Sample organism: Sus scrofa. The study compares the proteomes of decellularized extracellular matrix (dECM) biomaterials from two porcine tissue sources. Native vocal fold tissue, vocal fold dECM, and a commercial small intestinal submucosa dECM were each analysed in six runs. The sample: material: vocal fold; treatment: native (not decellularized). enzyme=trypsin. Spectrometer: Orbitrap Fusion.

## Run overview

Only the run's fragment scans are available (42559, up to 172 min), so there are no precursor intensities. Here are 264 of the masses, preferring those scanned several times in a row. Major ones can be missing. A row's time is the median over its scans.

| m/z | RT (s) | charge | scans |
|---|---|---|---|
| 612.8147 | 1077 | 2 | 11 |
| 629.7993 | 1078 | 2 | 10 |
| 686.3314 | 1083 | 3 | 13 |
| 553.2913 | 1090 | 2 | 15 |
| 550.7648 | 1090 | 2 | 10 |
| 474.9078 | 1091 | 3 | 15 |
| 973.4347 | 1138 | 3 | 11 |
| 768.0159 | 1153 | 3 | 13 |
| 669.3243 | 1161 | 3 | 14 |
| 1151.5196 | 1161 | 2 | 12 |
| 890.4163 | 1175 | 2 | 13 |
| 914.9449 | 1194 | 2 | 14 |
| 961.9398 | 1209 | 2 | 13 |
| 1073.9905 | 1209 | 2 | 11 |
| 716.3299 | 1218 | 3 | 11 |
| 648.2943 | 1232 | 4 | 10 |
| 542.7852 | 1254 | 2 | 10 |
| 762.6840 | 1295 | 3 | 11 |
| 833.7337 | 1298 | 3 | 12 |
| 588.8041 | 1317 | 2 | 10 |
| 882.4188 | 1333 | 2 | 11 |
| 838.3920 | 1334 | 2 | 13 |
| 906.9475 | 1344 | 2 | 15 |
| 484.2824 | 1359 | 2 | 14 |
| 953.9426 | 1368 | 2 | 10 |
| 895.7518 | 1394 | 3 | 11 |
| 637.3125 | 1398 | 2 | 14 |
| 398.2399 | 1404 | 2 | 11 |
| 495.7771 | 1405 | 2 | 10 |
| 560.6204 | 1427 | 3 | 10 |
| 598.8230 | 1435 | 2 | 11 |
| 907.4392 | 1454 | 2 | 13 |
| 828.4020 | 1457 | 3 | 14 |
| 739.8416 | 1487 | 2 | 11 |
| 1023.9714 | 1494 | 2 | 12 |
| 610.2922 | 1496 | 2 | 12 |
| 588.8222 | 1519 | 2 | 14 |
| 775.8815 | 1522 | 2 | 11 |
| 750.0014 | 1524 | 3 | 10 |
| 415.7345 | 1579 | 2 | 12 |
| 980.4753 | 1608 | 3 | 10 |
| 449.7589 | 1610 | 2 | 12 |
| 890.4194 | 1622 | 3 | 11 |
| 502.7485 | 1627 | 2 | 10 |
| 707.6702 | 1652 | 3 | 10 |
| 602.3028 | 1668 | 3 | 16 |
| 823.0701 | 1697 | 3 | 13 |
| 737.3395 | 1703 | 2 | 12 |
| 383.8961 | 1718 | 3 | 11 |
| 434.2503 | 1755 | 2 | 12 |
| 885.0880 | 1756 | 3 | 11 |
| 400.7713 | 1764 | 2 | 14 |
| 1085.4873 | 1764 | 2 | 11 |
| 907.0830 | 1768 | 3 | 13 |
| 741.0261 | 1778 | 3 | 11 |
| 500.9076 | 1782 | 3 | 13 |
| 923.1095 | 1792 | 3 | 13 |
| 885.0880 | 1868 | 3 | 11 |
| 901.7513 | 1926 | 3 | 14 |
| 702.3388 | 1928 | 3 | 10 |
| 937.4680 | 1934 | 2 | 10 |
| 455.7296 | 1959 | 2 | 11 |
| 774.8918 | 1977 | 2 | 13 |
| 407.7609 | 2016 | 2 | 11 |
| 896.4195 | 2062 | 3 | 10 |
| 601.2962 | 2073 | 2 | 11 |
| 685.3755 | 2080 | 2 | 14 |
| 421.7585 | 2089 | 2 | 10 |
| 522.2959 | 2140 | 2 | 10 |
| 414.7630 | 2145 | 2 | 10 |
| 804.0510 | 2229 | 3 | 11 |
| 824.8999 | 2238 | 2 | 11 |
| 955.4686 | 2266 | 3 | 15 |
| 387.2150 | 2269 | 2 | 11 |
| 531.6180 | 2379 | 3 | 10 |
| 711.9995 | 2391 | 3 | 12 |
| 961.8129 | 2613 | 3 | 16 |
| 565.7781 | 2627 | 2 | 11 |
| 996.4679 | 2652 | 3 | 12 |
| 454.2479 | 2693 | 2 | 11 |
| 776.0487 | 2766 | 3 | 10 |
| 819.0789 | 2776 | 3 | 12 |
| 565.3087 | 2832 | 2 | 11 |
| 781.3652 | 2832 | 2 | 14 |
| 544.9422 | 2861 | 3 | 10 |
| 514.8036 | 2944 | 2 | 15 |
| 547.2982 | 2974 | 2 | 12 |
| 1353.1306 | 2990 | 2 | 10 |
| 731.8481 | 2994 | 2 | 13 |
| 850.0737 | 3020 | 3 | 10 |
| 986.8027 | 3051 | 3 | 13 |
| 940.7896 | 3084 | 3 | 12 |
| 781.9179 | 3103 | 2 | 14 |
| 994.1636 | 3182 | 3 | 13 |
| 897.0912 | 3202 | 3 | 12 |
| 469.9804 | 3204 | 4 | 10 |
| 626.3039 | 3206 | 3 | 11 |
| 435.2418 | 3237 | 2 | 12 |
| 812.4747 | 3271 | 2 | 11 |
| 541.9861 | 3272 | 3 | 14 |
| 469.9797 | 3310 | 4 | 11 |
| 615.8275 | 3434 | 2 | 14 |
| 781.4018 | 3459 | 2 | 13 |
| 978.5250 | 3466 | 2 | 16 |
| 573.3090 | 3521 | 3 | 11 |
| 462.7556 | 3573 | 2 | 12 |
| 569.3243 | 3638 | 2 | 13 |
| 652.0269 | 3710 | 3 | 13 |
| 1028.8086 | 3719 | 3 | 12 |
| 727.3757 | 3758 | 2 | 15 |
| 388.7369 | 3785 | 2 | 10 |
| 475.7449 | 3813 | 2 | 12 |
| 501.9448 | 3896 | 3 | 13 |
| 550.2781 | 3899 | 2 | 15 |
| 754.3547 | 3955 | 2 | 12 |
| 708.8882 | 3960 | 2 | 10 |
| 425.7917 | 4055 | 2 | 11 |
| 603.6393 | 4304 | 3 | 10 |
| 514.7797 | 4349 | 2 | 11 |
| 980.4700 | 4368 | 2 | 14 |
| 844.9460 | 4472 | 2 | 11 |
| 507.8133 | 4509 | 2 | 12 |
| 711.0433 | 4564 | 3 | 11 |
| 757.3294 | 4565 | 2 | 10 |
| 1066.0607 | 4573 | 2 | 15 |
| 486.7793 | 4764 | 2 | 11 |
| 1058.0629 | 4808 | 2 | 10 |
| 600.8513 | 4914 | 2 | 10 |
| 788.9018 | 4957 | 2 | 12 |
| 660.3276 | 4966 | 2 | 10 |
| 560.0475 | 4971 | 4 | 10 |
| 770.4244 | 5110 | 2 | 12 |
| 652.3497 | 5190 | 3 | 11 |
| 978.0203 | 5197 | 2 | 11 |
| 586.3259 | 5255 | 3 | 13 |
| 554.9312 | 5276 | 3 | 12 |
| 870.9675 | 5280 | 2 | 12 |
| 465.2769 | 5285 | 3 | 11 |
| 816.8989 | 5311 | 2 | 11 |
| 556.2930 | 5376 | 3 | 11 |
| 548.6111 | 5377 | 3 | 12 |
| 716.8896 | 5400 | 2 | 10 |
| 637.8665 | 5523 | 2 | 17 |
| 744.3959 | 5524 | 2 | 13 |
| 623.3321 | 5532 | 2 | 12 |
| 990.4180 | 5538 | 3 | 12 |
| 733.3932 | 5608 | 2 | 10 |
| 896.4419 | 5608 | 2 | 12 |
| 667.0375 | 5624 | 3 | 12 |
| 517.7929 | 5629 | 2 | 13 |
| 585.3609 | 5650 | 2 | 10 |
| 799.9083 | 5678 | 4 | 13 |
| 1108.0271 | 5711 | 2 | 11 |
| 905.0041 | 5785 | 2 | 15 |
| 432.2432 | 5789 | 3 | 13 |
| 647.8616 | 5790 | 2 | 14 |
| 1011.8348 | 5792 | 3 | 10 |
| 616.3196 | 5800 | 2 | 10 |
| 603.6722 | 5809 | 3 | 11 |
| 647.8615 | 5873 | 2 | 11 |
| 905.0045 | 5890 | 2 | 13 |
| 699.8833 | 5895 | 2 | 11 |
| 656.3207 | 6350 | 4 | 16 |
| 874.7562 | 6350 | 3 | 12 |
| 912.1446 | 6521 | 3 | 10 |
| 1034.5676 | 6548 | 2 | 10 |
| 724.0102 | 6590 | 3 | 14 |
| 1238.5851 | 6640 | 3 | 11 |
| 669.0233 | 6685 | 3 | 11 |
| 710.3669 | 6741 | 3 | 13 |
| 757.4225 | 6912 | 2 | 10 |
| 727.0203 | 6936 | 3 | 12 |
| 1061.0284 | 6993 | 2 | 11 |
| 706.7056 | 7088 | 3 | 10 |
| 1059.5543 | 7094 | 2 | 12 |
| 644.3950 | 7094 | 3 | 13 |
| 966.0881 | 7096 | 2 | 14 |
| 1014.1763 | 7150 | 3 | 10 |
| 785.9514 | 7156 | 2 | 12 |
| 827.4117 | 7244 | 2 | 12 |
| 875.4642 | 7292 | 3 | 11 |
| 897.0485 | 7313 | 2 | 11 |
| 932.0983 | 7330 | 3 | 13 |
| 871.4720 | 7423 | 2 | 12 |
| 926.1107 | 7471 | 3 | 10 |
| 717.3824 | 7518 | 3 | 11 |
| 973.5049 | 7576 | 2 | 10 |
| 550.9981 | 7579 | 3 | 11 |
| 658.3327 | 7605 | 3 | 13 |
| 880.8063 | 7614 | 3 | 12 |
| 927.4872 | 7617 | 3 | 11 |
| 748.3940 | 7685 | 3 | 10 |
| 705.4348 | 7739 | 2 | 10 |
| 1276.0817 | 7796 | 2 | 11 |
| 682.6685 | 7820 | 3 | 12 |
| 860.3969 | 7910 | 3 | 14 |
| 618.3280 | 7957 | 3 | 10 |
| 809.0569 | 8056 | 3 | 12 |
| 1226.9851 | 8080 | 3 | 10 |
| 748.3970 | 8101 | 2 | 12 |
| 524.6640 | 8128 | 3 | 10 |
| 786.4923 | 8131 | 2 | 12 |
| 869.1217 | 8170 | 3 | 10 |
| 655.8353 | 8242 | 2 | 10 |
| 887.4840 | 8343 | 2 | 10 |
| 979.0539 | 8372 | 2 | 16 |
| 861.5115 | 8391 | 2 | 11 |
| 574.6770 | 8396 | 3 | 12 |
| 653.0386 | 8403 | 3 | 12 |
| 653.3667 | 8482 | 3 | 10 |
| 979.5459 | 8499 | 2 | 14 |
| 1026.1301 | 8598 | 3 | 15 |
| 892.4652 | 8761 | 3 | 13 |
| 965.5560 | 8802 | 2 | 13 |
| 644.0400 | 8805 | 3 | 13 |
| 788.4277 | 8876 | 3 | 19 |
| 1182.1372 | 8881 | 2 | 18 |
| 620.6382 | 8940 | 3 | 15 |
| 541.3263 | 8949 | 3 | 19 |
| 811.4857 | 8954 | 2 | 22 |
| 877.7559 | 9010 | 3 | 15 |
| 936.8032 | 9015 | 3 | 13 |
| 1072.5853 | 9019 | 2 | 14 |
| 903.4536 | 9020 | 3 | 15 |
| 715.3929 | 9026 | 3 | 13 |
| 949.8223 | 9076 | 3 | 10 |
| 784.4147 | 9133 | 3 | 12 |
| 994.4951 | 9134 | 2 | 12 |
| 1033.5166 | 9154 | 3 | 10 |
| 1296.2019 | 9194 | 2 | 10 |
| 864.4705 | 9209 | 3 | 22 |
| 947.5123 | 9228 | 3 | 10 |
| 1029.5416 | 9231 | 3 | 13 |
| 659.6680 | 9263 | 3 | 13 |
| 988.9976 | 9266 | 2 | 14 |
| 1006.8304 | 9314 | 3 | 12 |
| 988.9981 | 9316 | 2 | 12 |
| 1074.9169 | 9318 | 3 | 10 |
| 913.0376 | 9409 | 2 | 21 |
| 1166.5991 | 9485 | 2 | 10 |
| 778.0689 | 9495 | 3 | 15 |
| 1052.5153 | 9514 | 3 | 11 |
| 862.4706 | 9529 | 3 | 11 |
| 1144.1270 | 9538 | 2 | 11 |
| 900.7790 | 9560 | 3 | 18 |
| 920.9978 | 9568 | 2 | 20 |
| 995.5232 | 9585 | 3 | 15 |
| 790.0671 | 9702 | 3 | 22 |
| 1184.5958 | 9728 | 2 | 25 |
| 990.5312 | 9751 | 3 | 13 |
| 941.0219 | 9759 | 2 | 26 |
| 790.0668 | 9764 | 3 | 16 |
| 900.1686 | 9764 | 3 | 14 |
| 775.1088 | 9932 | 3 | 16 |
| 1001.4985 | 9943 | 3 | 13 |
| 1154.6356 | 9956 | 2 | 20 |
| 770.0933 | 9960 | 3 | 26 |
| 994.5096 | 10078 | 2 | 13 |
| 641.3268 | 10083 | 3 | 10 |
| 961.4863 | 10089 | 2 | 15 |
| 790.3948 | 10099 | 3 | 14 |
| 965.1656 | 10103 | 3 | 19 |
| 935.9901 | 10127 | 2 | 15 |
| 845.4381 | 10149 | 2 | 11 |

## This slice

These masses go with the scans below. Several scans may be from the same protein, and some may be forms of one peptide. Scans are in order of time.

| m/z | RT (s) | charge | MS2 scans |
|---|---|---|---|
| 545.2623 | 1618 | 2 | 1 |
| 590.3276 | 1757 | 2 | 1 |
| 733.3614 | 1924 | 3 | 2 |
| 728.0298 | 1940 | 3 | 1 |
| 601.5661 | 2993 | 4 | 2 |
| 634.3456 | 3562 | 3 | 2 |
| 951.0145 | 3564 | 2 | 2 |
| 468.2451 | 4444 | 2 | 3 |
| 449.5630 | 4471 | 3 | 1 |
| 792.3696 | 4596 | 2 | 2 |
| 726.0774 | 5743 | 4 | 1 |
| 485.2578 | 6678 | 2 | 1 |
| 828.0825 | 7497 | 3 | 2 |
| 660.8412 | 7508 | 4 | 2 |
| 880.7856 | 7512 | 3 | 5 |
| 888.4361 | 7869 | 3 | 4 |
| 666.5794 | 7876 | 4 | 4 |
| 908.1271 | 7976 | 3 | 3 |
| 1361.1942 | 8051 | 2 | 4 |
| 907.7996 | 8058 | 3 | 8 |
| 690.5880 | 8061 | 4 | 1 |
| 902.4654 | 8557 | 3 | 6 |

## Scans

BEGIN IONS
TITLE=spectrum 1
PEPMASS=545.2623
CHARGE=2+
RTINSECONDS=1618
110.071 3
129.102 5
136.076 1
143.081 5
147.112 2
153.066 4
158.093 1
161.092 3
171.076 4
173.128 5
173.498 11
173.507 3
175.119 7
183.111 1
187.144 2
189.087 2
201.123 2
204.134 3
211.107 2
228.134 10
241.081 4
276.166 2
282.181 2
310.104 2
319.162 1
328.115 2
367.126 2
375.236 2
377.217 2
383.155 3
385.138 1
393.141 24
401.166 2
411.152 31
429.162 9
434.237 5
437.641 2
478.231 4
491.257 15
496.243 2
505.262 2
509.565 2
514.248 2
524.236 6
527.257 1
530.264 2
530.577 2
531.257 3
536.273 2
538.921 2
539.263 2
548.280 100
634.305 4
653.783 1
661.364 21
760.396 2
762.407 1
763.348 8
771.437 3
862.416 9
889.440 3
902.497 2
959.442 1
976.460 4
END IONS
What each peak is: 548.280 y(6), 411.152 b(4)-H2O, 661.364 y(7), 491.257 y(5), 228.134 internal LGG, 429.162 b(4), 175.119 y(1), 524.236 b(5)-H2O, 434.237 y(4), 241.081 b(2), 171.076 internal ST-H2O, 161.092 internal ST-CO, 531.257 y(6)-NH3, 530.264 y(6)-H2O, 377.217 y(3), 276.166 y(2), 310.104 b(3)-H2O, 328.115 b(3), 401.166 a(4), 189.087 internal ST, 762.407 y(8), 158.093 y(1)-NH3
Candidate: (pyro)-QESTLGGGTTR
P(correct): 99%
From: Collagen alpha-1(XIV) chain (A0A480NIR7)

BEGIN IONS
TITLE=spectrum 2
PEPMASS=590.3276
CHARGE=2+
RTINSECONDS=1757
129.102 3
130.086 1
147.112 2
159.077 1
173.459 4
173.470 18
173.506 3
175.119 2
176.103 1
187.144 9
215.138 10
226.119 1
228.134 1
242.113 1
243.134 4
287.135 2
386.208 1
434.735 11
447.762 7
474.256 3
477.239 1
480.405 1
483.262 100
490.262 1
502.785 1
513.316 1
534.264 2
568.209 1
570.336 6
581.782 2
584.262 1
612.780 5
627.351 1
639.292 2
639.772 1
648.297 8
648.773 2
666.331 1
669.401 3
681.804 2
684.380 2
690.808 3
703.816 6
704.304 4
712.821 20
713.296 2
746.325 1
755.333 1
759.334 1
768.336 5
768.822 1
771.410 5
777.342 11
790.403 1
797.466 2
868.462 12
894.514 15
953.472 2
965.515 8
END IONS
What each peak is: 483.262 y(9)^2, 868.462 y(8), 434.735 y(8)^2, 215.138 b(2), 187.144 a(2), 965.515 y(9), 771.410 y(7), 474.256 y(9)-H2O^2, 684.380 y(6), 175.119 y(1), 226.119 internal PQ, 386.208 y(7)^2, 228.134 internal NL, 627.351 y(5), 242.113 internal PSG
Candidate: TLPPSGPQNLR
P(correct): 99%
From: Collagen alpha-1(XIV) chain (A0A480NIR7)

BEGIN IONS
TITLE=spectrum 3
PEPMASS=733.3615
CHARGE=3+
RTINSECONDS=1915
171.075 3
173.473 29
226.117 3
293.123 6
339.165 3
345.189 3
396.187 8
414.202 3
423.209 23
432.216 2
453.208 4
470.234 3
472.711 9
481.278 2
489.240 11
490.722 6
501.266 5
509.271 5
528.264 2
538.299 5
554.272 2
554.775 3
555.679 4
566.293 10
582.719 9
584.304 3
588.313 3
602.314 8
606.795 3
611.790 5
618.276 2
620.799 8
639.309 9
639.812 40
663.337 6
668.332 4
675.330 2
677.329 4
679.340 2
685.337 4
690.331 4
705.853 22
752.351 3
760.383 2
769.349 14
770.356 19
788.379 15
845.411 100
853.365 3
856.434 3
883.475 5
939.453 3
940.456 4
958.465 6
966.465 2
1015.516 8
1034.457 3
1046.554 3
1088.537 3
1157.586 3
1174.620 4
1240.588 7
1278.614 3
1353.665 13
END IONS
What each peak is: -
Candidate: no confident match

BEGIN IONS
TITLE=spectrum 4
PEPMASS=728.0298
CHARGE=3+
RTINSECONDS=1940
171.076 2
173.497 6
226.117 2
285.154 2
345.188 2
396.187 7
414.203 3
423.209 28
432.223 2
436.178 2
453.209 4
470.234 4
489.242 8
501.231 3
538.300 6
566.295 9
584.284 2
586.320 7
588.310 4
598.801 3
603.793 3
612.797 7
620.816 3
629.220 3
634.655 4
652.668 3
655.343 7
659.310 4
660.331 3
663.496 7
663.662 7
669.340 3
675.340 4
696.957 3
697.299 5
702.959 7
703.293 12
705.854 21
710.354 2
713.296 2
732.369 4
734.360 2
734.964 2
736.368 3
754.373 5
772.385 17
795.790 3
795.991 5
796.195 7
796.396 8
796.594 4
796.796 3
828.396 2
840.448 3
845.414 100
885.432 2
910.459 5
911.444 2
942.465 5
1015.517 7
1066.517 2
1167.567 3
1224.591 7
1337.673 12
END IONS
What each peak is: 845.414 y(9), 423.209 y(9)^2, 705.854 y(15)^2, 772.385 b(8), 1337.673 b(14), 566.295 internal P(ox)GPQGI, 489.242 y(5), 1015.517 y(11), 612.797 b(13)^2, 1224.591 b(13), 396.187 internal P(ox)GPQ, 754.373 b(16)^2, 732.369 y(8), 588.310 y(6), 675.340 y(7), 453.209 internal P(ox)GPQG, 501.231 b(5), 620.816 y(13)^2, 603.793 b(13)-H2O^2, 660.331 b(14)-H2O^2, 669.340 b(14)^2, 1167.567 b(12), 171.076 internal P(ox)G, 345.188 y(3), 584.284 b(12)^2, 885.432 b(9), 226.117 internal PQ, 432.223 y(4)
Candidate: GEKGETGLP(ox)GPQGIP(ox)GSVGSP(ox)GR
P(correct): 75%
From: Collagen alpha-1(XIV) chain (A0A480NIR7), if the peptide is right

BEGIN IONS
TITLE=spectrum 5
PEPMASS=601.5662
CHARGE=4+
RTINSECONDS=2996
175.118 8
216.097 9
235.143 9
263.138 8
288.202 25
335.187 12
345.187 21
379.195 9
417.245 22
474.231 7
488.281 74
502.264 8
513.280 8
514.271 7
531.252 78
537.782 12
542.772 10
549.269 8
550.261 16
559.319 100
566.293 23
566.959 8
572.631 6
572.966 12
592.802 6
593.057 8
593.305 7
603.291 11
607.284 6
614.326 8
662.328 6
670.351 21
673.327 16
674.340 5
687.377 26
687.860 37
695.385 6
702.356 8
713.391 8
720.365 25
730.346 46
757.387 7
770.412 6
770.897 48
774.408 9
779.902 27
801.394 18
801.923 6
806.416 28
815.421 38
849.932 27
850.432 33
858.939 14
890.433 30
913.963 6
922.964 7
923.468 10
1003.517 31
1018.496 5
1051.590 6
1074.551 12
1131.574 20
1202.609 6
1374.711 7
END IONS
What each peak is: 559.319 y(5), 488.281 y(4), 770.897 b(15)-H2O^2, 815.421 b(16)^2, 687.860 b(13)^2, 850.432 b(17)-H2O^2 M+1, 806.416 b(16)-H2O^2, 779.902 b(15)^2, 849.932 b(17)-H2O^2, 687.377 y(6), 288.202 y(2), 417.245 y(3), 670.351 y(6)-NH3, 858.939 b(17)^2, 335.187 y(6)-H2O^2, 923.468 b(18)^2 M+1, 774.408 y(7), 216.097 internal SQ, 379.195 y(7)-NH3^2, 235.143 a(2), 513.280 b(4), 614.326 b(5), 175.118 y(1), 263.138 b(2), 713.391 b(6), 922.964 b(18)^2, 1374.711 b(13), 757.387 y(7)-NH3, 1051.590 b(10), 770.412 b(7), 695.385 b(6)-H2O, 913.963 b(18)-H2O^2
Candidate: YVIHTVGPIAHGEPSASQAAELR
P(correct): 99%
From: O-acetyl-ADP-ribose deacetylase MACROD1 (A0A480L5M1)

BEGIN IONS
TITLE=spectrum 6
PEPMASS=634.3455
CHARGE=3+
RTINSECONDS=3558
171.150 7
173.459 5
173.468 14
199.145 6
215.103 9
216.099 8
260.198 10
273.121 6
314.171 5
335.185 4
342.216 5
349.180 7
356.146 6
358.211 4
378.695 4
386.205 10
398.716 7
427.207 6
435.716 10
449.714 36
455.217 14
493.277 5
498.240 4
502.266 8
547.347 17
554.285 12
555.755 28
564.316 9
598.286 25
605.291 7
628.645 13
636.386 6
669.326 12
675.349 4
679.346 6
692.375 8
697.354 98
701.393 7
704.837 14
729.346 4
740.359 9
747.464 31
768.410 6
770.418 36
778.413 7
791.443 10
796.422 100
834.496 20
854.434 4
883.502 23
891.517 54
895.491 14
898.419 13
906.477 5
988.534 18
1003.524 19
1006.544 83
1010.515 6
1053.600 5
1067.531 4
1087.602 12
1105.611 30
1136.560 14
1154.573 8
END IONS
What each peak is: 796.422 b(8), 697.354 b(7), 1006.544 y(10), 891.517 y(9), 747.464 y(7), 1105.611 y(11), 598.286 b(6), 834.496 y(8), 988.534 y(10)-H2O, 547.347 y(5), 1136.560 b(12)-H2O, 895.491 b(9), 455.217 internal PEEV, 1087.602 y(11)-H2O, 554.285 internal PEEVV, 260.198 y(2), 215.103 internal VD, 1154.573 b(12), 398.716 b(8)^2, 349.180 b(7)^2, 171.150 internal VV-CO, 778.413 b(8)-H2O, 679.346 b(7)-H2O, 1010.515 b(10), 356.146 internal PEE, 199.145 internal VV, 314.171 internal VVD, 1067.531 b(11)
Candidate: GGKPEEVVVDGSISSTVLK
P(correct): 99%
From: Collagen alpha-1(XIV) chain (A0A480NIR7)

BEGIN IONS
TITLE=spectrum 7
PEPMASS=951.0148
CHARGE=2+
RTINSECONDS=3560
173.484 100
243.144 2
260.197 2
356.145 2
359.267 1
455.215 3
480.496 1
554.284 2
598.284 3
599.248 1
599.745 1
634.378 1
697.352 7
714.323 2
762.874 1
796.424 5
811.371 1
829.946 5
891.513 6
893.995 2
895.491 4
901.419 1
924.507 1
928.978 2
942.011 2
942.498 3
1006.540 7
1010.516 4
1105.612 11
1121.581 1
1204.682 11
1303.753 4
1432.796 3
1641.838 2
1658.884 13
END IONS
The same neutral mass as scan 6, in a different charge state and at about the same time. Recurring here: that scan's b(7), b(8), b(9), b(10), y(2), y(9), y(10) and y(11).
What each peak is: 1658.884 y(16), 1204.682 y(12), 1105.612 y(11), 1006.540 y(10), 697.352 b(7), 891.513 y(9), 829.946 y(16)^2, 796.424 b(8), 895.491 b(9), 1303.753 y(13), 1010.516 b(10), 942.498 precursor-NH3^2, 455.215 internal PEEV, 598.284 b(6), 1432.796 y(14), 243.144 b(3), 260.197 y(2), 893.995 y(17)^2, 942.011 precursor-H2O^2, 1641.838 b(17), 554.284 internal PEEVV, 356.145 internal PEE, 634.378 y(6), 359.267 y(3), 762.874 b(16)-H2O^2
Candidate: GGKPEEVVVDGSISSTVLK
P(correct): 99%
From: Collagen alpha-1(XIV) chain (A0A480NIR7)

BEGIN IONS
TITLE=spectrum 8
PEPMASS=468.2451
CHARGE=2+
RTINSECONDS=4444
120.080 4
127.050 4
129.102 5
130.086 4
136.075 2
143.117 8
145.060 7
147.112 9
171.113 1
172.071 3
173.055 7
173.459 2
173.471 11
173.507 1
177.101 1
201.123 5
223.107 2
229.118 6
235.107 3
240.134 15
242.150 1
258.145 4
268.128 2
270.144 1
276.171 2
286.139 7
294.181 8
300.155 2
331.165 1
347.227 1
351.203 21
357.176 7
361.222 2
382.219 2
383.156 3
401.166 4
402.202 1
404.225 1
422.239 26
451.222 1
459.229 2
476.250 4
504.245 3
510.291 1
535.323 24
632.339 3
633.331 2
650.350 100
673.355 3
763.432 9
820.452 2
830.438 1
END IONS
What each peak is: 650.350 y(6), 422.239 y(4), 535.323 y(5), 351.203 y(3), 147.112 y(1), 763.432 y(7), 143.117 internal GI-CO, 294.181 y(2), 357.176 internal DLAG, 145.060 a(2), 173.055 b(2), 286.139 b(3), 229.118 internal ID, 129.102 y(1)-H2O, 201.123 internal ID-CO, 120.080 imm F, 401.166 b(4), 258.145 a(3), 130.086 y(1)-NH3, 632.339 y(6)-H2O, 383.156 b(4)-H2O, 268.128 b(3)-H2O, 300.155 internal DLA, 820.452 y(8), 276.171 y(2)-H2O, 382.219 y(7)^2, 171.113 internal GI, 404.225 y(4)-H2O, 242.150 internal LAG
Candidate: DGIDLAGFK
P(correct): 99%
From: Collagen alpha-1(XIV) chain (A0A480NIR7)

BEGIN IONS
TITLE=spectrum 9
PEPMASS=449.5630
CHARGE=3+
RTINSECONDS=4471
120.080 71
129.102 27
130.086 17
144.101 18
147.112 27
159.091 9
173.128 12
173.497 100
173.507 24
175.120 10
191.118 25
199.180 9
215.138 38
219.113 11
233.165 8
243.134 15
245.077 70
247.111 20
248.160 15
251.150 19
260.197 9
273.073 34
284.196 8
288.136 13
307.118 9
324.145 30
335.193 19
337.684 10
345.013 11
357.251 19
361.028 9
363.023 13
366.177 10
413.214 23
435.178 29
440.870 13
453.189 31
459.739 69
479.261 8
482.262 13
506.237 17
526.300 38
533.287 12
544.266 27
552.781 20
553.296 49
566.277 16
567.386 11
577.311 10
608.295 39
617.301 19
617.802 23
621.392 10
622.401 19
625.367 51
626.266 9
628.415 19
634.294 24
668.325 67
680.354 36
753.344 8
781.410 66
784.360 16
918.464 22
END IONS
What each peak is: 120.080 imm F, 459.739 y(8)^2, 668.325 y(6), 781.410 y(7), 553.296 y(5), 608.295 y(10)-H2O^2, 215.138 a(2), 453.189 internal EWH, 435.178 internal EWH-H2O, 129.102 y(1)-H2O, 147.112 y(1), 544.266 y(9)-NH3^2, 617.802 y(10)^2 M+1, 918.464 y(8), 552.781 y(9)^2, 617.301 y(10)^2, 335.193 y(3), 130.086 y(1)-NH3, 566.277 b(4), 248.160 y(2), 243.134 b(2), 482.262 y(4), 366.177 internal HLN(deam), 159.091 y(3)-H2O^2
Candidate: IEWHLN(deam)AFSTK
P(correct): 99%
From: Collagen alpha-1(XIV) chain (A0A480NIR7)

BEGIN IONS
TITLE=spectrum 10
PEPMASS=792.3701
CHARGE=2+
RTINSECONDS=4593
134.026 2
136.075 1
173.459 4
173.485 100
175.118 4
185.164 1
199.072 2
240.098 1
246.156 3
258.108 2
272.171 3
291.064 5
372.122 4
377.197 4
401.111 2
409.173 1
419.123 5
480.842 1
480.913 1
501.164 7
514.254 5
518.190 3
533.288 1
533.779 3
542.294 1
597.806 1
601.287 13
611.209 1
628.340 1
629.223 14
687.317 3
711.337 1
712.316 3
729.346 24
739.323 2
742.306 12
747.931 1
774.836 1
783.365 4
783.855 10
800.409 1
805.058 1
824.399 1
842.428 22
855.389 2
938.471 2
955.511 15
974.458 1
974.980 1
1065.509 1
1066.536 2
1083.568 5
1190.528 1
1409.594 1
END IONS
What each peak is: 729.346 y(6), 842.428 y(7), 955.511 y(8), 629.223 b(5), 601.287 y(5), 742.306 b(6), 783.855 precursor-NH3^2, 501.164 b(4), 419.123 internal C(cm)EQ, 291.064 internal C(cm)E, 1083.568 y(9), 514.254 y(4), 783.365 precursor-H2O^2, 372.122 b(3), 377.197 y(3), 175.118 y(1), 518.190 internal VC(cm)EQ, 246.156 y(2), 687.317 y(11)^2, 533.779 y(9)-NH3^2, 712.316 y(6)-NH3, 401.111 internal C(cm)EQ-H2O, 855.389 b(7), 258.108 internal EQ, 1066.536 y(9)-NH3, 542.294 y(9)^2, 597.806 y(10)-H2O^2, 533.288 y(9)-H2O^2, 711.337 y(6)-H2O, 611.209 b(5)-H2O, 240.098 internal EQ-H2O
Candidate: (pyro)-QVC(cm)EQLIQSHMAR
P(correct): 99%
From: Collagen alpha-1(XIV) chain (A0A480NIR7)

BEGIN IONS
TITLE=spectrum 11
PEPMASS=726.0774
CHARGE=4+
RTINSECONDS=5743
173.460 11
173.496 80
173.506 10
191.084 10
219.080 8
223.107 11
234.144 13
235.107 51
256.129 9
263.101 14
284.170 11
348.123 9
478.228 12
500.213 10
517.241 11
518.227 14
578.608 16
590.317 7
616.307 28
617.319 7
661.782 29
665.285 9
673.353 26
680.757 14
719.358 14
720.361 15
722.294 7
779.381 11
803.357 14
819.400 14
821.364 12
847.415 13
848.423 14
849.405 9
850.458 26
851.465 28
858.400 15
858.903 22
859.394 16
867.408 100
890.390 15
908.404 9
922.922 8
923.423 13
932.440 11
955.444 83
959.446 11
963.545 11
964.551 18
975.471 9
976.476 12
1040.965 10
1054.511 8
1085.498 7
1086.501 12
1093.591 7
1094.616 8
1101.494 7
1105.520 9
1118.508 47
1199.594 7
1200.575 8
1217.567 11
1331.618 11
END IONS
What each peak is: 867.408 y(14)^2, 955.444 y(7), 235.107 a(2), 1118.508 y(8), 616.307 internal PGTFNV, 858.903 y(14)-NH3^2, 578.608 y(14)^3, 890.390 b(9)-H2O, 858.400 y(6), 263.101 b(2), 803.357 b(8)-H2O, 518.227 b(5)-H2O, 923.423 y(15)-NH3^2, 821.364 b(8), 478.228 y(7)^2, 1331.618 y(10), 284.170 y(2), 1217.567 y(9), 517.241 internal PGTFN, 191.084 internal SM-CO, 1040.965 y(17)^2, 908.404 b(9), 665.285 b(6), 348.123 internal SME, 256.129 internal PGT, 219.080 internal SM, 922.922 y(15)-H2O^2, 1101.494 y(8)-NH3, 722.294 b(7)
Candidate: DFSSVEGVSMEPGTFNVYPC(cm)YHLHK
P(correct): 99%
From: Collagen alpha-1(XIV) chain (A0A480NIR7)

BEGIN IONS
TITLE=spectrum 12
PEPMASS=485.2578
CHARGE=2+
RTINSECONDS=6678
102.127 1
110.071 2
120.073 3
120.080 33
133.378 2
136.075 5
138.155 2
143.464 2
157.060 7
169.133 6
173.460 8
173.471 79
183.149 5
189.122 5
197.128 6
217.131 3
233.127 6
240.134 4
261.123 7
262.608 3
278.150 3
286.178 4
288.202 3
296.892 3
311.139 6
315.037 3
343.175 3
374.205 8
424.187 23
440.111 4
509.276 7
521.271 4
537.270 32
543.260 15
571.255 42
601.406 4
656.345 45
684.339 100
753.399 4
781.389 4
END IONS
What each peak is: 684.339 b(5), 656.345 a(5), 571.255 internal PYYF, 120.080 imm F, 537.270 b(4), 424.187 internal PYY, 374.205 b(3), 509.276 a(4), 136.075 imm Y, 189.122 y(2), 183.149 a(2), 781.389 b(6), 753.399 a(6), 286.178 y(3)
Candidate: LPYYFPVA
P(correct): 95%
From: a variant or close relative of O-acetyl-ADP-ribose deacetylase MACROD1 (A0A480L5M1)

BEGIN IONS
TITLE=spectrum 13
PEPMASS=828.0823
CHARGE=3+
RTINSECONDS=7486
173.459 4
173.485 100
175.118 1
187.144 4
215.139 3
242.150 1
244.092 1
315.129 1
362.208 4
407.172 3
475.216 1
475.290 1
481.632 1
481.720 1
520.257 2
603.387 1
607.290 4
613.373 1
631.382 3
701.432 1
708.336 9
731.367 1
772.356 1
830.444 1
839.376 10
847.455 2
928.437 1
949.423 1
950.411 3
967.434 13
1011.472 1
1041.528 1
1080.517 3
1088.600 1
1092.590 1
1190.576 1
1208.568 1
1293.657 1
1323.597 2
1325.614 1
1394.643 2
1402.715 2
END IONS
What each peak is: 967.434 y(8), 839.376 y(7), 708.336 y(6), 362.208 b(3), 607.290 y(5), 187.144 a(2), 215.139 b(2), 1080.517 y(9), 631.382 b(6), 407.172 y(3), 950.411 y(8)-NH3, 1394.643 y(12), 1323.597 y(11), 520.257 y(4), 847.455 b(8), 1402.715 b(13), 1088.600 b(10), 1208.568 y(10), 475.216 y(8)-H2O^2, 949.423 y(8)-H2O, 315.129 internal QAD, 613.373 b(6)-H2O, 175.118 y(1), 475.290 b(4), 1190.576 y(10)-H2O, 603.387 a(6)
Candidate: TLFLGVTDLQADQIQMTSLC(cm)AR
P(correct): 99%
From: Collagen alpha-1(XIV) chain (A0A480NIR7)

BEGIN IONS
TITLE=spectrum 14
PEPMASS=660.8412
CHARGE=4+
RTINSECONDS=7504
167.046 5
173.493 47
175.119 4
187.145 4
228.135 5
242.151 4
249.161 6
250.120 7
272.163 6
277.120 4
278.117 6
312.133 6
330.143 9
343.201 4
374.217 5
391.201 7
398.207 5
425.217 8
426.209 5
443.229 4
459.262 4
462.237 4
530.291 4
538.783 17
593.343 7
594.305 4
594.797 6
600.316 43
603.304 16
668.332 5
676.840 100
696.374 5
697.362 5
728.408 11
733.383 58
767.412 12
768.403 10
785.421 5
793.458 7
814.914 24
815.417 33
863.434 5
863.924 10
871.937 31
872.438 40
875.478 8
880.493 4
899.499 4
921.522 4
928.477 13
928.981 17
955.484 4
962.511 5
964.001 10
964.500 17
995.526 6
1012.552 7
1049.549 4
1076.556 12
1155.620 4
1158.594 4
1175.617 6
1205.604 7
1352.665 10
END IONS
What each peak is: 676.840 y(12)^2, 733.383 y(13)^2, 600.316 y(6), 872.438 y(15)^2 M+1, 815.417 y(14)^2 M+1, 871.937 y(15)^2, 814.914 y(14)^2, 538.783 y(10)^2, 928.981 y(16)^2 M+1, 964.500 y(17)^2 M+1, 603.304 y(11)^2, 928.477 y(16)^2, 767.412 b(9)-H2O, 1076.556 y(10), 728.408 y(7), 1352.665 y(12), 964.001 y(17)^2, 768.403 b(9)-NH3, 330.143 b(4), 875.478 y(8), 425.217 b(5)-H2O, 391.201 internal LNY, 250.120 internal NY-CO, 1205.604 y(11), 1012.552 b(11), 1175.617 b(12), 594.797 y(11)-NH3^2, 995.526 b(11)-NH3, 312.133 b(4)-H2O, 272.163 internal LTG, 278.117 internal NY, 374.217 y(4), 668.332 y(12)-NH3^2, 697.362 b(8)-NH3, 696.374 b(8)-H2O, 785.421 b(9), 962.511 y(9), 228.135 internal LN, 1158.594 b(12)-NH3, 277.120 internal FE, 443.229 b(5), 955.484 y(17)-NH3^2, 343.201 internal TGLA, 594.305 y(11)-H2O^2, 242.151 internal GLA, 880.493 b(10)-H2O, 462.237 internal ALNY, 175.119 y(1)
Candidate: GGNTLTGLALNYIFENSFKPEAGAR
P(correct): 99%
From: Collagen alpha-1(XIV) chain (A0A480NIR7)

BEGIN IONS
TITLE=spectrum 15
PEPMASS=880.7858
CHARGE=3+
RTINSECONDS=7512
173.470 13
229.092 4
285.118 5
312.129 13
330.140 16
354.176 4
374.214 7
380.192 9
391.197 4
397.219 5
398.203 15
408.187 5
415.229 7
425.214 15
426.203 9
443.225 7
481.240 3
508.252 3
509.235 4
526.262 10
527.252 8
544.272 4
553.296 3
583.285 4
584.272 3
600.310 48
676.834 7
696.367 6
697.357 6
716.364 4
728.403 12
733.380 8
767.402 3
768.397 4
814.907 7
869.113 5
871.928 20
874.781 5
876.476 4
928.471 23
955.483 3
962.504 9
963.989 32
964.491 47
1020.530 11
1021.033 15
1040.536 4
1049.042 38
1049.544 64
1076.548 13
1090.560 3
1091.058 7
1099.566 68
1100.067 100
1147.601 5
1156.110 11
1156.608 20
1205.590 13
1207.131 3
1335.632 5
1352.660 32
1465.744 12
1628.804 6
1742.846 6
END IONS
Same neutral mass as scan 14, at another charge and at about the same time. Recurring here: scan 14's y(11), y(12), y(12)^2, y(13)^2, y(14)^2, y(15)^2, y(16)^2 and y(17)^2.
What each peak is: 1100.067 y(20)^2 M+1, 1099.566 y(20)^2, 1049.544 y(19)^2 M+1, 600.310 y(6), 964.491 y(17)^2 M+1, 1049.042 y(19)^2, 963.989 y(17)^2, 1352.660 y(12), 928.471 y(16)^2, 1156.608 y(21)^2 M+1, 871.928 y(15)^2, 330.140 b(4), 1021.033 y(18)^2 M+1, 425.214 b(5)-H2O, 1076.548 y(10), 1205.590 y(11), 312.129 b(4)-H2O, 1465.744 y(13), 728.403 y(7), 1020.530 y(18)^2, 1156.110 y(21)^2, 526.262 b(6)-H2O, 426.203 b(5)-NH3, 962.504 y(9), 733.380 y(13)^2, 814.907 y(14)^2, 1091.058 y(20)-NH3^2, 415.229 a(5), 374.214 y(4), 676.834 y(12)^2, 443.225 b(5), 697.357 b(8)-NH3, 1628.804 y(14), 696.367 b(8)-H2O, 1742.846 y(15), 1335.632 y(12)-NH3, 1147.601 y(21)-NH3^2, 874.781 precursor-H2O^3, 544.272 b(6), 583.285 b(7)-H2O, 391.197 internal LNY, 229.092 b(3), 1040.536 y(19)-NH3^2, 955.483 y(17)-NH3^2, 1090.560 y(20)-H2O^2, 767.402 b(9)-H2O, 584.272 b(7)-NH3
Candidate: GGNTLTGLALNYIFENSFKPEAGAR
P(correct): 99%
From: Collagen alpha-1(XIV) chain (A0A480NIR7)

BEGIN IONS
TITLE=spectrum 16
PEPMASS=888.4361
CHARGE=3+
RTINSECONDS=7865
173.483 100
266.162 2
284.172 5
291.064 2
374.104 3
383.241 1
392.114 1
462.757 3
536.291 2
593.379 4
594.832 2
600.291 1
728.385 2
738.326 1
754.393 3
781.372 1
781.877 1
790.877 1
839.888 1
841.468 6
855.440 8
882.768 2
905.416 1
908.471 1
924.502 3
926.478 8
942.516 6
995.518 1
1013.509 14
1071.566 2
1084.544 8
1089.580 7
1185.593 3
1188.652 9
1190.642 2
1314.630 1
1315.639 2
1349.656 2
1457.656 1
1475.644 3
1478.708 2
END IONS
What each peak is: 1013.509 y(9), 1188.652 b(10), 855.440 y(7), 926.478 y(8), 1084.544 y(10), 1089.580 b(9), 841.468 b(7), 942.516 b(8), 284.172 y(2), 593.379 y(5), 754.393 y(6), 1185.593 y(11), 374.104 internal C(cm)ET-H2O, 1475.644 y(13), 924.502 b(8)-H2O, 462.757 b(8)-H2O^2, 536.291 b(9)-H2O^2, 728.385 b(6), 594.832 b(10)^2, 1315.639 y(12) M+1, 1349.656 b(11), 266.162 y(2)-H2O, 1478.708 b(12), 291.064 internal C(cm)E, 882.768 precursor-NH3^3, 1071.566 b(9)-H2O, 392.114 internal C(cm)ET, 383.241 y(3), 1314.630 y(12), 781.877 b(13)-NH3^2, 908.471 y(8)-H2O, 738.326 y(13)^2, 1457.656 y(13)-H2O, 781.372 b(13)-H2O^2
Candidate: KIEDELITFVC(cm)ETASATC(cm)PLVHK
P(correct): 99%
From: Collagen alpha-1(XIV) chain (A0A480NIR7)

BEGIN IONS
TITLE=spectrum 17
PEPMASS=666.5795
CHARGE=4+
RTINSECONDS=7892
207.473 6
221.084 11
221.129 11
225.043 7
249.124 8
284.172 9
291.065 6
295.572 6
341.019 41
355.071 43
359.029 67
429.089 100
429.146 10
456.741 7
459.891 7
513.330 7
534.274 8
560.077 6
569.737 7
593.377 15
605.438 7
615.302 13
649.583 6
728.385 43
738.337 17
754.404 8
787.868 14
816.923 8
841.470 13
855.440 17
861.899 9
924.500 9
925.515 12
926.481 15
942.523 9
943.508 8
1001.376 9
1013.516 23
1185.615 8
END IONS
Same neutral mass as scan 16, in a different charge state and at about the same time. The peaks in common include scan 16's y(2), y(5), y(6), y(7), y(8), y(9), y(11) and y(13)^2.
What each peak is: 728.385 b(6), 1013.516 y(9), 855.440 y(7), 738.337 y(13)^2, 926.481 y(8), 593.377 y(5), 787.868 y(14)^2, 615.302 b(5), 841.470 b(7), 924.500 b(8)-H2O, 284.172 y(2), 942.523 b(8), 754.404 y(6), 534.274 y(10)-NH3^2, 1185.615 y(11)
Candidate: KIEDELITFVC(cm)ETASATC(cm)PLVHK
P(correct): 99%
From: Collagen alpha-1(XIV) chain (A0A480NIR7)

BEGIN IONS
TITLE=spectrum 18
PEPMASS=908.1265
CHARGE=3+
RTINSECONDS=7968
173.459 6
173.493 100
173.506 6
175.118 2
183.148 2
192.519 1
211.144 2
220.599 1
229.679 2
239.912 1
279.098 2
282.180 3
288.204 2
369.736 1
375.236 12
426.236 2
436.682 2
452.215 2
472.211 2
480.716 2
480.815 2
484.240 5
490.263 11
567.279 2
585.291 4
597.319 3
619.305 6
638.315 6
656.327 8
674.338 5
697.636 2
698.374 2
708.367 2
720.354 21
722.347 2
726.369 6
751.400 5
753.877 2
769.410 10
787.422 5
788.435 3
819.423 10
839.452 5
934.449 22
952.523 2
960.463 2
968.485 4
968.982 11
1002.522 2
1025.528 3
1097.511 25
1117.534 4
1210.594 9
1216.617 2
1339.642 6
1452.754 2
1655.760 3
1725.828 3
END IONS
What each peak is: 1097.511 y(9), 934.449 y(8), 720.354 y(6), 375.236 y(3), 490.263 y(4), 819.423 y(7), 769.410 b(8)-H2O, 1210.594 y(10), 656.327 b(7)-H2O, 619.305 y(5), 1339.642 y(11), 674.338 b(7), 787.422 b(8), 484.240 internal PIASD, 585.291 b(6)-H2O, 968.485 y(17)^2, 1725.828 y(15), 282.180 internal ALP, 279.098 internal YD, 183.148 internal LP-CO, 211.144 internal LP, 175.118 y(1), 288.204 y(2)
Candidate: GTETTLALPIASDLELYDVTEN(deam)SLR
P(correct): 99%
From: Collagen alpha-1(XIV) chain (A0A480NIR7)

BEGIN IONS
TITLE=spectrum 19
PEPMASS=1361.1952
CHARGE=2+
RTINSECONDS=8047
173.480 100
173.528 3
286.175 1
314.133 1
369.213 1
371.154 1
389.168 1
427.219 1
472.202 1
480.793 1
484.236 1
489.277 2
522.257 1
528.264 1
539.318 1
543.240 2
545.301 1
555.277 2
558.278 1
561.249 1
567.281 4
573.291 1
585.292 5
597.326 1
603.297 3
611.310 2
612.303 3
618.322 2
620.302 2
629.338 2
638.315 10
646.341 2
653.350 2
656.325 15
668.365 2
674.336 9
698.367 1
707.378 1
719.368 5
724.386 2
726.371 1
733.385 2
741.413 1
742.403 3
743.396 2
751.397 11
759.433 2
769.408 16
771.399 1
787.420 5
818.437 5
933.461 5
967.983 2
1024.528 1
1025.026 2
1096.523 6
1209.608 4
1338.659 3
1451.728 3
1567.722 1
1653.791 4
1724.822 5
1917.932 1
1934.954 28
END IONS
Relative to scan 18, the neutral mass is about 0.98 Da lighter. Shared peaks include scan 18's b(7) and b(8). Shifted by that mass: that scan's y(4) to 489.277, y(5) to 618.322, y(6) to 719.368, y(7) to 818.437, y(8) to 933.461.
What each peak is: 1934.954 y(17), 769.408 b(8)-H2O, 656.325 b(7)-H2O, 674.336 b(7), 1096.523 y(9), 933.461 y(8), 1724.822 y(15), 818.437 y(7), 787.420 b(8), 585.292 b(6)-H2O, 719.368 y(6), 1653.791 y(14), 1209.608 y(10), 1451.728 y(12), 1338.659 y(11), 603.297 b(6), 967.983 y(17)^2, 1025.026 y(18)^2 M+1, 618.322 y(5), 489.277 y(4), 646.341 a(7), 286.175 internal TLA, 389.168 b(4), 1917.932 y(17)-NH3, 472.202 b(5)-H2O, 726.371 y(12)^2, 484.236 internal PIASD, 369.213 internal PIAS, 597.326 internal PIASDL, 371.154 b(4)-H2O, 1024.528 y(18)^2
Candidate: GTETTLALPIASDLELYDVTENSLR
P(correct): 99%
From: Collagen alpha-1(XIV) chain (A0A480NIR7)

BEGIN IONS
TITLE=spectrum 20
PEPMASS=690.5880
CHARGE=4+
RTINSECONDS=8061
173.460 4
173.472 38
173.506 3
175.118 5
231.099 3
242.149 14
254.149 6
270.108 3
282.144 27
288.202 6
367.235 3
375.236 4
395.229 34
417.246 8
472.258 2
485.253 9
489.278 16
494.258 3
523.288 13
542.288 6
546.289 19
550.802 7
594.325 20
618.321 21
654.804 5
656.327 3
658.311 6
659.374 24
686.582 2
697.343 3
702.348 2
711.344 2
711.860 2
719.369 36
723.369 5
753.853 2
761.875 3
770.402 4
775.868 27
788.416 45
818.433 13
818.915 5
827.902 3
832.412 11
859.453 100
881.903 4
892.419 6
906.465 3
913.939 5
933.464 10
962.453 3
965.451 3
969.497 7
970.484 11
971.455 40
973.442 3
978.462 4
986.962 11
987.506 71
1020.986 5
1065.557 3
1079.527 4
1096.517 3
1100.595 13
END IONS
What each peak is: 719.369 y(6), 618.321 y(5), 489.278 y(4), 818.433 y(7), 986.962 y(17)^2, 933.464 y(8), 288.202 y(2), 175.118 y(1), 881.903 y(15)^2, 375.236 y(3), 270.108 b(3)-H2O, 656.327 b(7)-H2O, 1096.517 y(9), 702.348 y(6)-NH3
Candidate: GTETTLALPIASDLELYDVTENSLR with a calcium ion in place of two protons (+37.947 Da) (unlocalised)
P(correct): 40%
From: Collagen alpha-1(XIV) chain (A0A480NIR7), if the peptide is right

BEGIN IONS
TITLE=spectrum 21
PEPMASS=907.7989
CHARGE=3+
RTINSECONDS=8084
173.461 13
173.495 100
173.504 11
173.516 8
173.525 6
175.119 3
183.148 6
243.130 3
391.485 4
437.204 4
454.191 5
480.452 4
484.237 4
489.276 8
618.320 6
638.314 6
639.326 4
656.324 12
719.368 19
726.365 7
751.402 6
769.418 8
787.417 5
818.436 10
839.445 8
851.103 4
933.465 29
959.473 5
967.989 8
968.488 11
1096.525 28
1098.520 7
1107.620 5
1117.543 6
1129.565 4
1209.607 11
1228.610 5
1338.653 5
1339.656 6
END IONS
Same neutral mass as scan 19, in a different charge state. The peaks in common include that scan's y(6), y(7), y(8), y(9), y(10), y(11), y(12)^2 and y(17)^2.
What each peak is: 933.465 y(8), 1096.525 y(9), 719.368 y(6), 656.324 b(7)-H2O, 1209.607 y(10), 968.488 y(17)^2 M+1, 818.436 y(7), 967.989 y(17)^2, 489.276 y(4), 726.365 y(12)^2, 618.320 y(5), 1339.656 y(11) M+1, 787.417 b(8), 1338.653 y(11), 959.473 y(17)-NH3^2, 484.237 internal PIASD, 175.119 y(1)
Candidate: GTETTLALPIASDLELYDVTENSLR
P(correct): 90%
From: Collagen alpha-1(XIV) chain (A0A480NIR7)

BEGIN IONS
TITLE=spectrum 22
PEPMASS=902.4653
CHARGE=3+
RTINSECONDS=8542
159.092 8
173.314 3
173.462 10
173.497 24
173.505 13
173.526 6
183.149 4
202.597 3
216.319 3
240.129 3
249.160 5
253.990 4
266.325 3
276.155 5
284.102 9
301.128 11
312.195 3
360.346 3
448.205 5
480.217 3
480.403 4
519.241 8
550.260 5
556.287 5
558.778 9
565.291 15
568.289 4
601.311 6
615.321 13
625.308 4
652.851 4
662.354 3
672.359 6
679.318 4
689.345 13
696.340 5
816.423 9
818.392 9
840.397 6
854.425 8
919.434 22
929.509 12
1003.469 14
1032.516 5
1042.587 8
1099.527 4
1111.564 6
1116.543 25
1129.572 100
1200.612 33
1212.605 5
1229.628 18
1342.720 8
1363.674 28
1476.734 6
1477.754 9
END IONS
What each peak is: 1129.572 y(11), 1200.612 y(12), 1363.674 y(13), 1116.543 b(11), 919.434 y(9), 1229.628 b(12), 565.291 y(11)^2, 1003.469 b(10), 689.345 y(7), 301.128 b(2), 818.392 y(8), 284.102 b(2)-NH3, 519.241 y(5), 159.092 imm W, 1342.720 b(13), 1476.734 y(14), 1111.564 y(11)-H2O, 840.397 b(9), 556.287 y(11)-H2O^2, 448.205 y(4), 1032.516 y(10), 276.155 y(2), 1212.605 b(12)-NH3, 696.340 b(7), 1099.527 b(11)-NH3, 568.289 b(5), 625.308 b(6), 679.318 b(7)-NH3, 480.217 b(4)-NH3
Candidate: WNPVAGASGYLILYAPLTEGLAGDEK
P(correct): 99%
From: Collagen alpha-1(XIV) chain (A0A480NIR7)

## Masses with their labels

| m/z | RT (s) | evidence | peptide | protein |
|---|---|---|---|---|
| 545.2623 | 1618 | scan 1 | (pyro)-QESTLGGGTTR | Collagen alpha-1(XIV) chain (A0A480NIR7) |
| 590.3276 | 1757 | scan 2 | TLPPSGPQNLR | Collagen alpha-1(XIV) chain (A0A480NIR7) |
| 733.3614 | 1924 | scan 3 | unknown | - |
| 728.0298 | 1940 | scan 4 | GEKGETGLP(ox)GPQGIP(ox)GSVGSP(ox)GR (uncertain) | Collagen alpha-1(XIV) chain (A0A480NIR7), if the peptide is right |
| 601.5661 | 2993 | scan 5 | YVIHTVGPIAHGEPSASQAAELR | O-acetyl-ADP-ribose deacetylase MACROD1 (A0A480L5M1) |
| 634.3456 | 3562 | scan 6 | GGKPEEVVVDGSISSTVLK | Collagen alpha-1(XIV) chain (A0A480NIR7) |
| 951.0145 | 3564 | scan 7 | GGKPEEVVVDGSISSTVLK | Collagen alpha-1(XIV) chain (A0A480NIR7) |
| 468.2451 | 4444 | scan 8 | DGIDLAGFK | Collagen alpha-1(XIV) chain (A0A480NIR7) |
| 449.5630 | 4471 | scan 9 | IEWHLN(deam)AFSTK | Collagen alpha-1(XIV) chain (A0A480NIR7) |
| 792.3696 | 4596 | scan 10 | (pyro)-QVC(cm)EQLIQSHMAR | Collagen alpha-1(XIV) chain (A0A480NIR7) |
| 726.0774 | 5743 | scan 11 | DFSSVEGVSMEPGTFNVYPC(cm)YHLHK | Collagen alpha-1(XIV) chain (A0A480NIR7) |
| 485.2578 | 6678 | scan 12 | LPYYFPVA | a variant or close relative of O-acetyl-ADP-ribose deacetylase MACROD1 (A0A480L5M1) |
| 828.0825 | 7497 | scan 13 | TLFLGVTDLQADQIQMTSLC(cm)AR | Collagen alpha-1(XIV) chain (A0A480NIR7) |
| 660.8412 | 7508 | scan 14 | GGNTLTGLALNYIFENSFKPEAGAR | Collagen alpha-1(XIV) chain (A0A480NIR7) |
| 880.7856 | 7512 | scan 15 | GGNTLTGLALNYIFENSFKPEAGAR | Collagen alpha-1(XIV) chain (A0A480NIR7) |
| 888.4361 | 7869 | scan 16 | KIEDELITFVC(cm)ETASATC(cm)PLVHK | Collagen alpha-1(XIV) chain (A0A480NIR7) |
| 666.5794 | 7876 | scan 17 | KIEDELITFVC(cm)ETASATC(cm)PLVHK | Collagen alpha-1(XIV) chain (A0A480NIR7) |
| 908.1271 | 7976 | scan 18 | GTETTLALPIASDLELYDVTEN(deam)SLR | Collagen alpha-1(XIV) chain (A0A480NIR7) |
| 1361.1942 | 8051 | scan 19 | GTETTLALPIASDLELYDVTENSLR | Collagen alpha-1(XIV) chain (A0A480NIR7) |
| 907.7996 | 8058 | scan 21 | GTETTLALPIASDLELYDVTENSLR | Collagen alpha-1(XIV) chain (A0A480NIR7) |
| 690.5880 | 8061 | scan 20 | GTETTLALPIASDLELYDVTENSLR with a calcium ion in place of two protons (+37.947 Da); the site is not settled (only a guess) | Collagen alpha-1(XIV) chain (A0A480NIR7), if the peptide is right |
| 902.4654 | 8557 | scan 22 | WNPVAGASGYLILYAPLTEGLAGDEK | Collagen alpha-1(XIV) chain (A0A480NIR7) |

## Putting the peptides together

- Scans 1, 2, 6, 7, 8, 9, 10, 11, 13, 14, 15, 16, 17, 18, 19, 21 and 22: 12 peptides of Collagen alpha-1(XIV) chain (A0A480NIR7). These scans cover residues 208-218, 232-256, 392-410, 436-460, 463-488, 826-836, 917-938, 961-971, 1200-1231, 1242-1266 and 1622-1634 of its 1796 residues. Scans 4 and 20 may belong here too.
- Scans 5 and 12: 2 peptides of O-acetyl-ADP-ribose deacetylase MACROD1 (A0A480L5M1) or of its close relatives.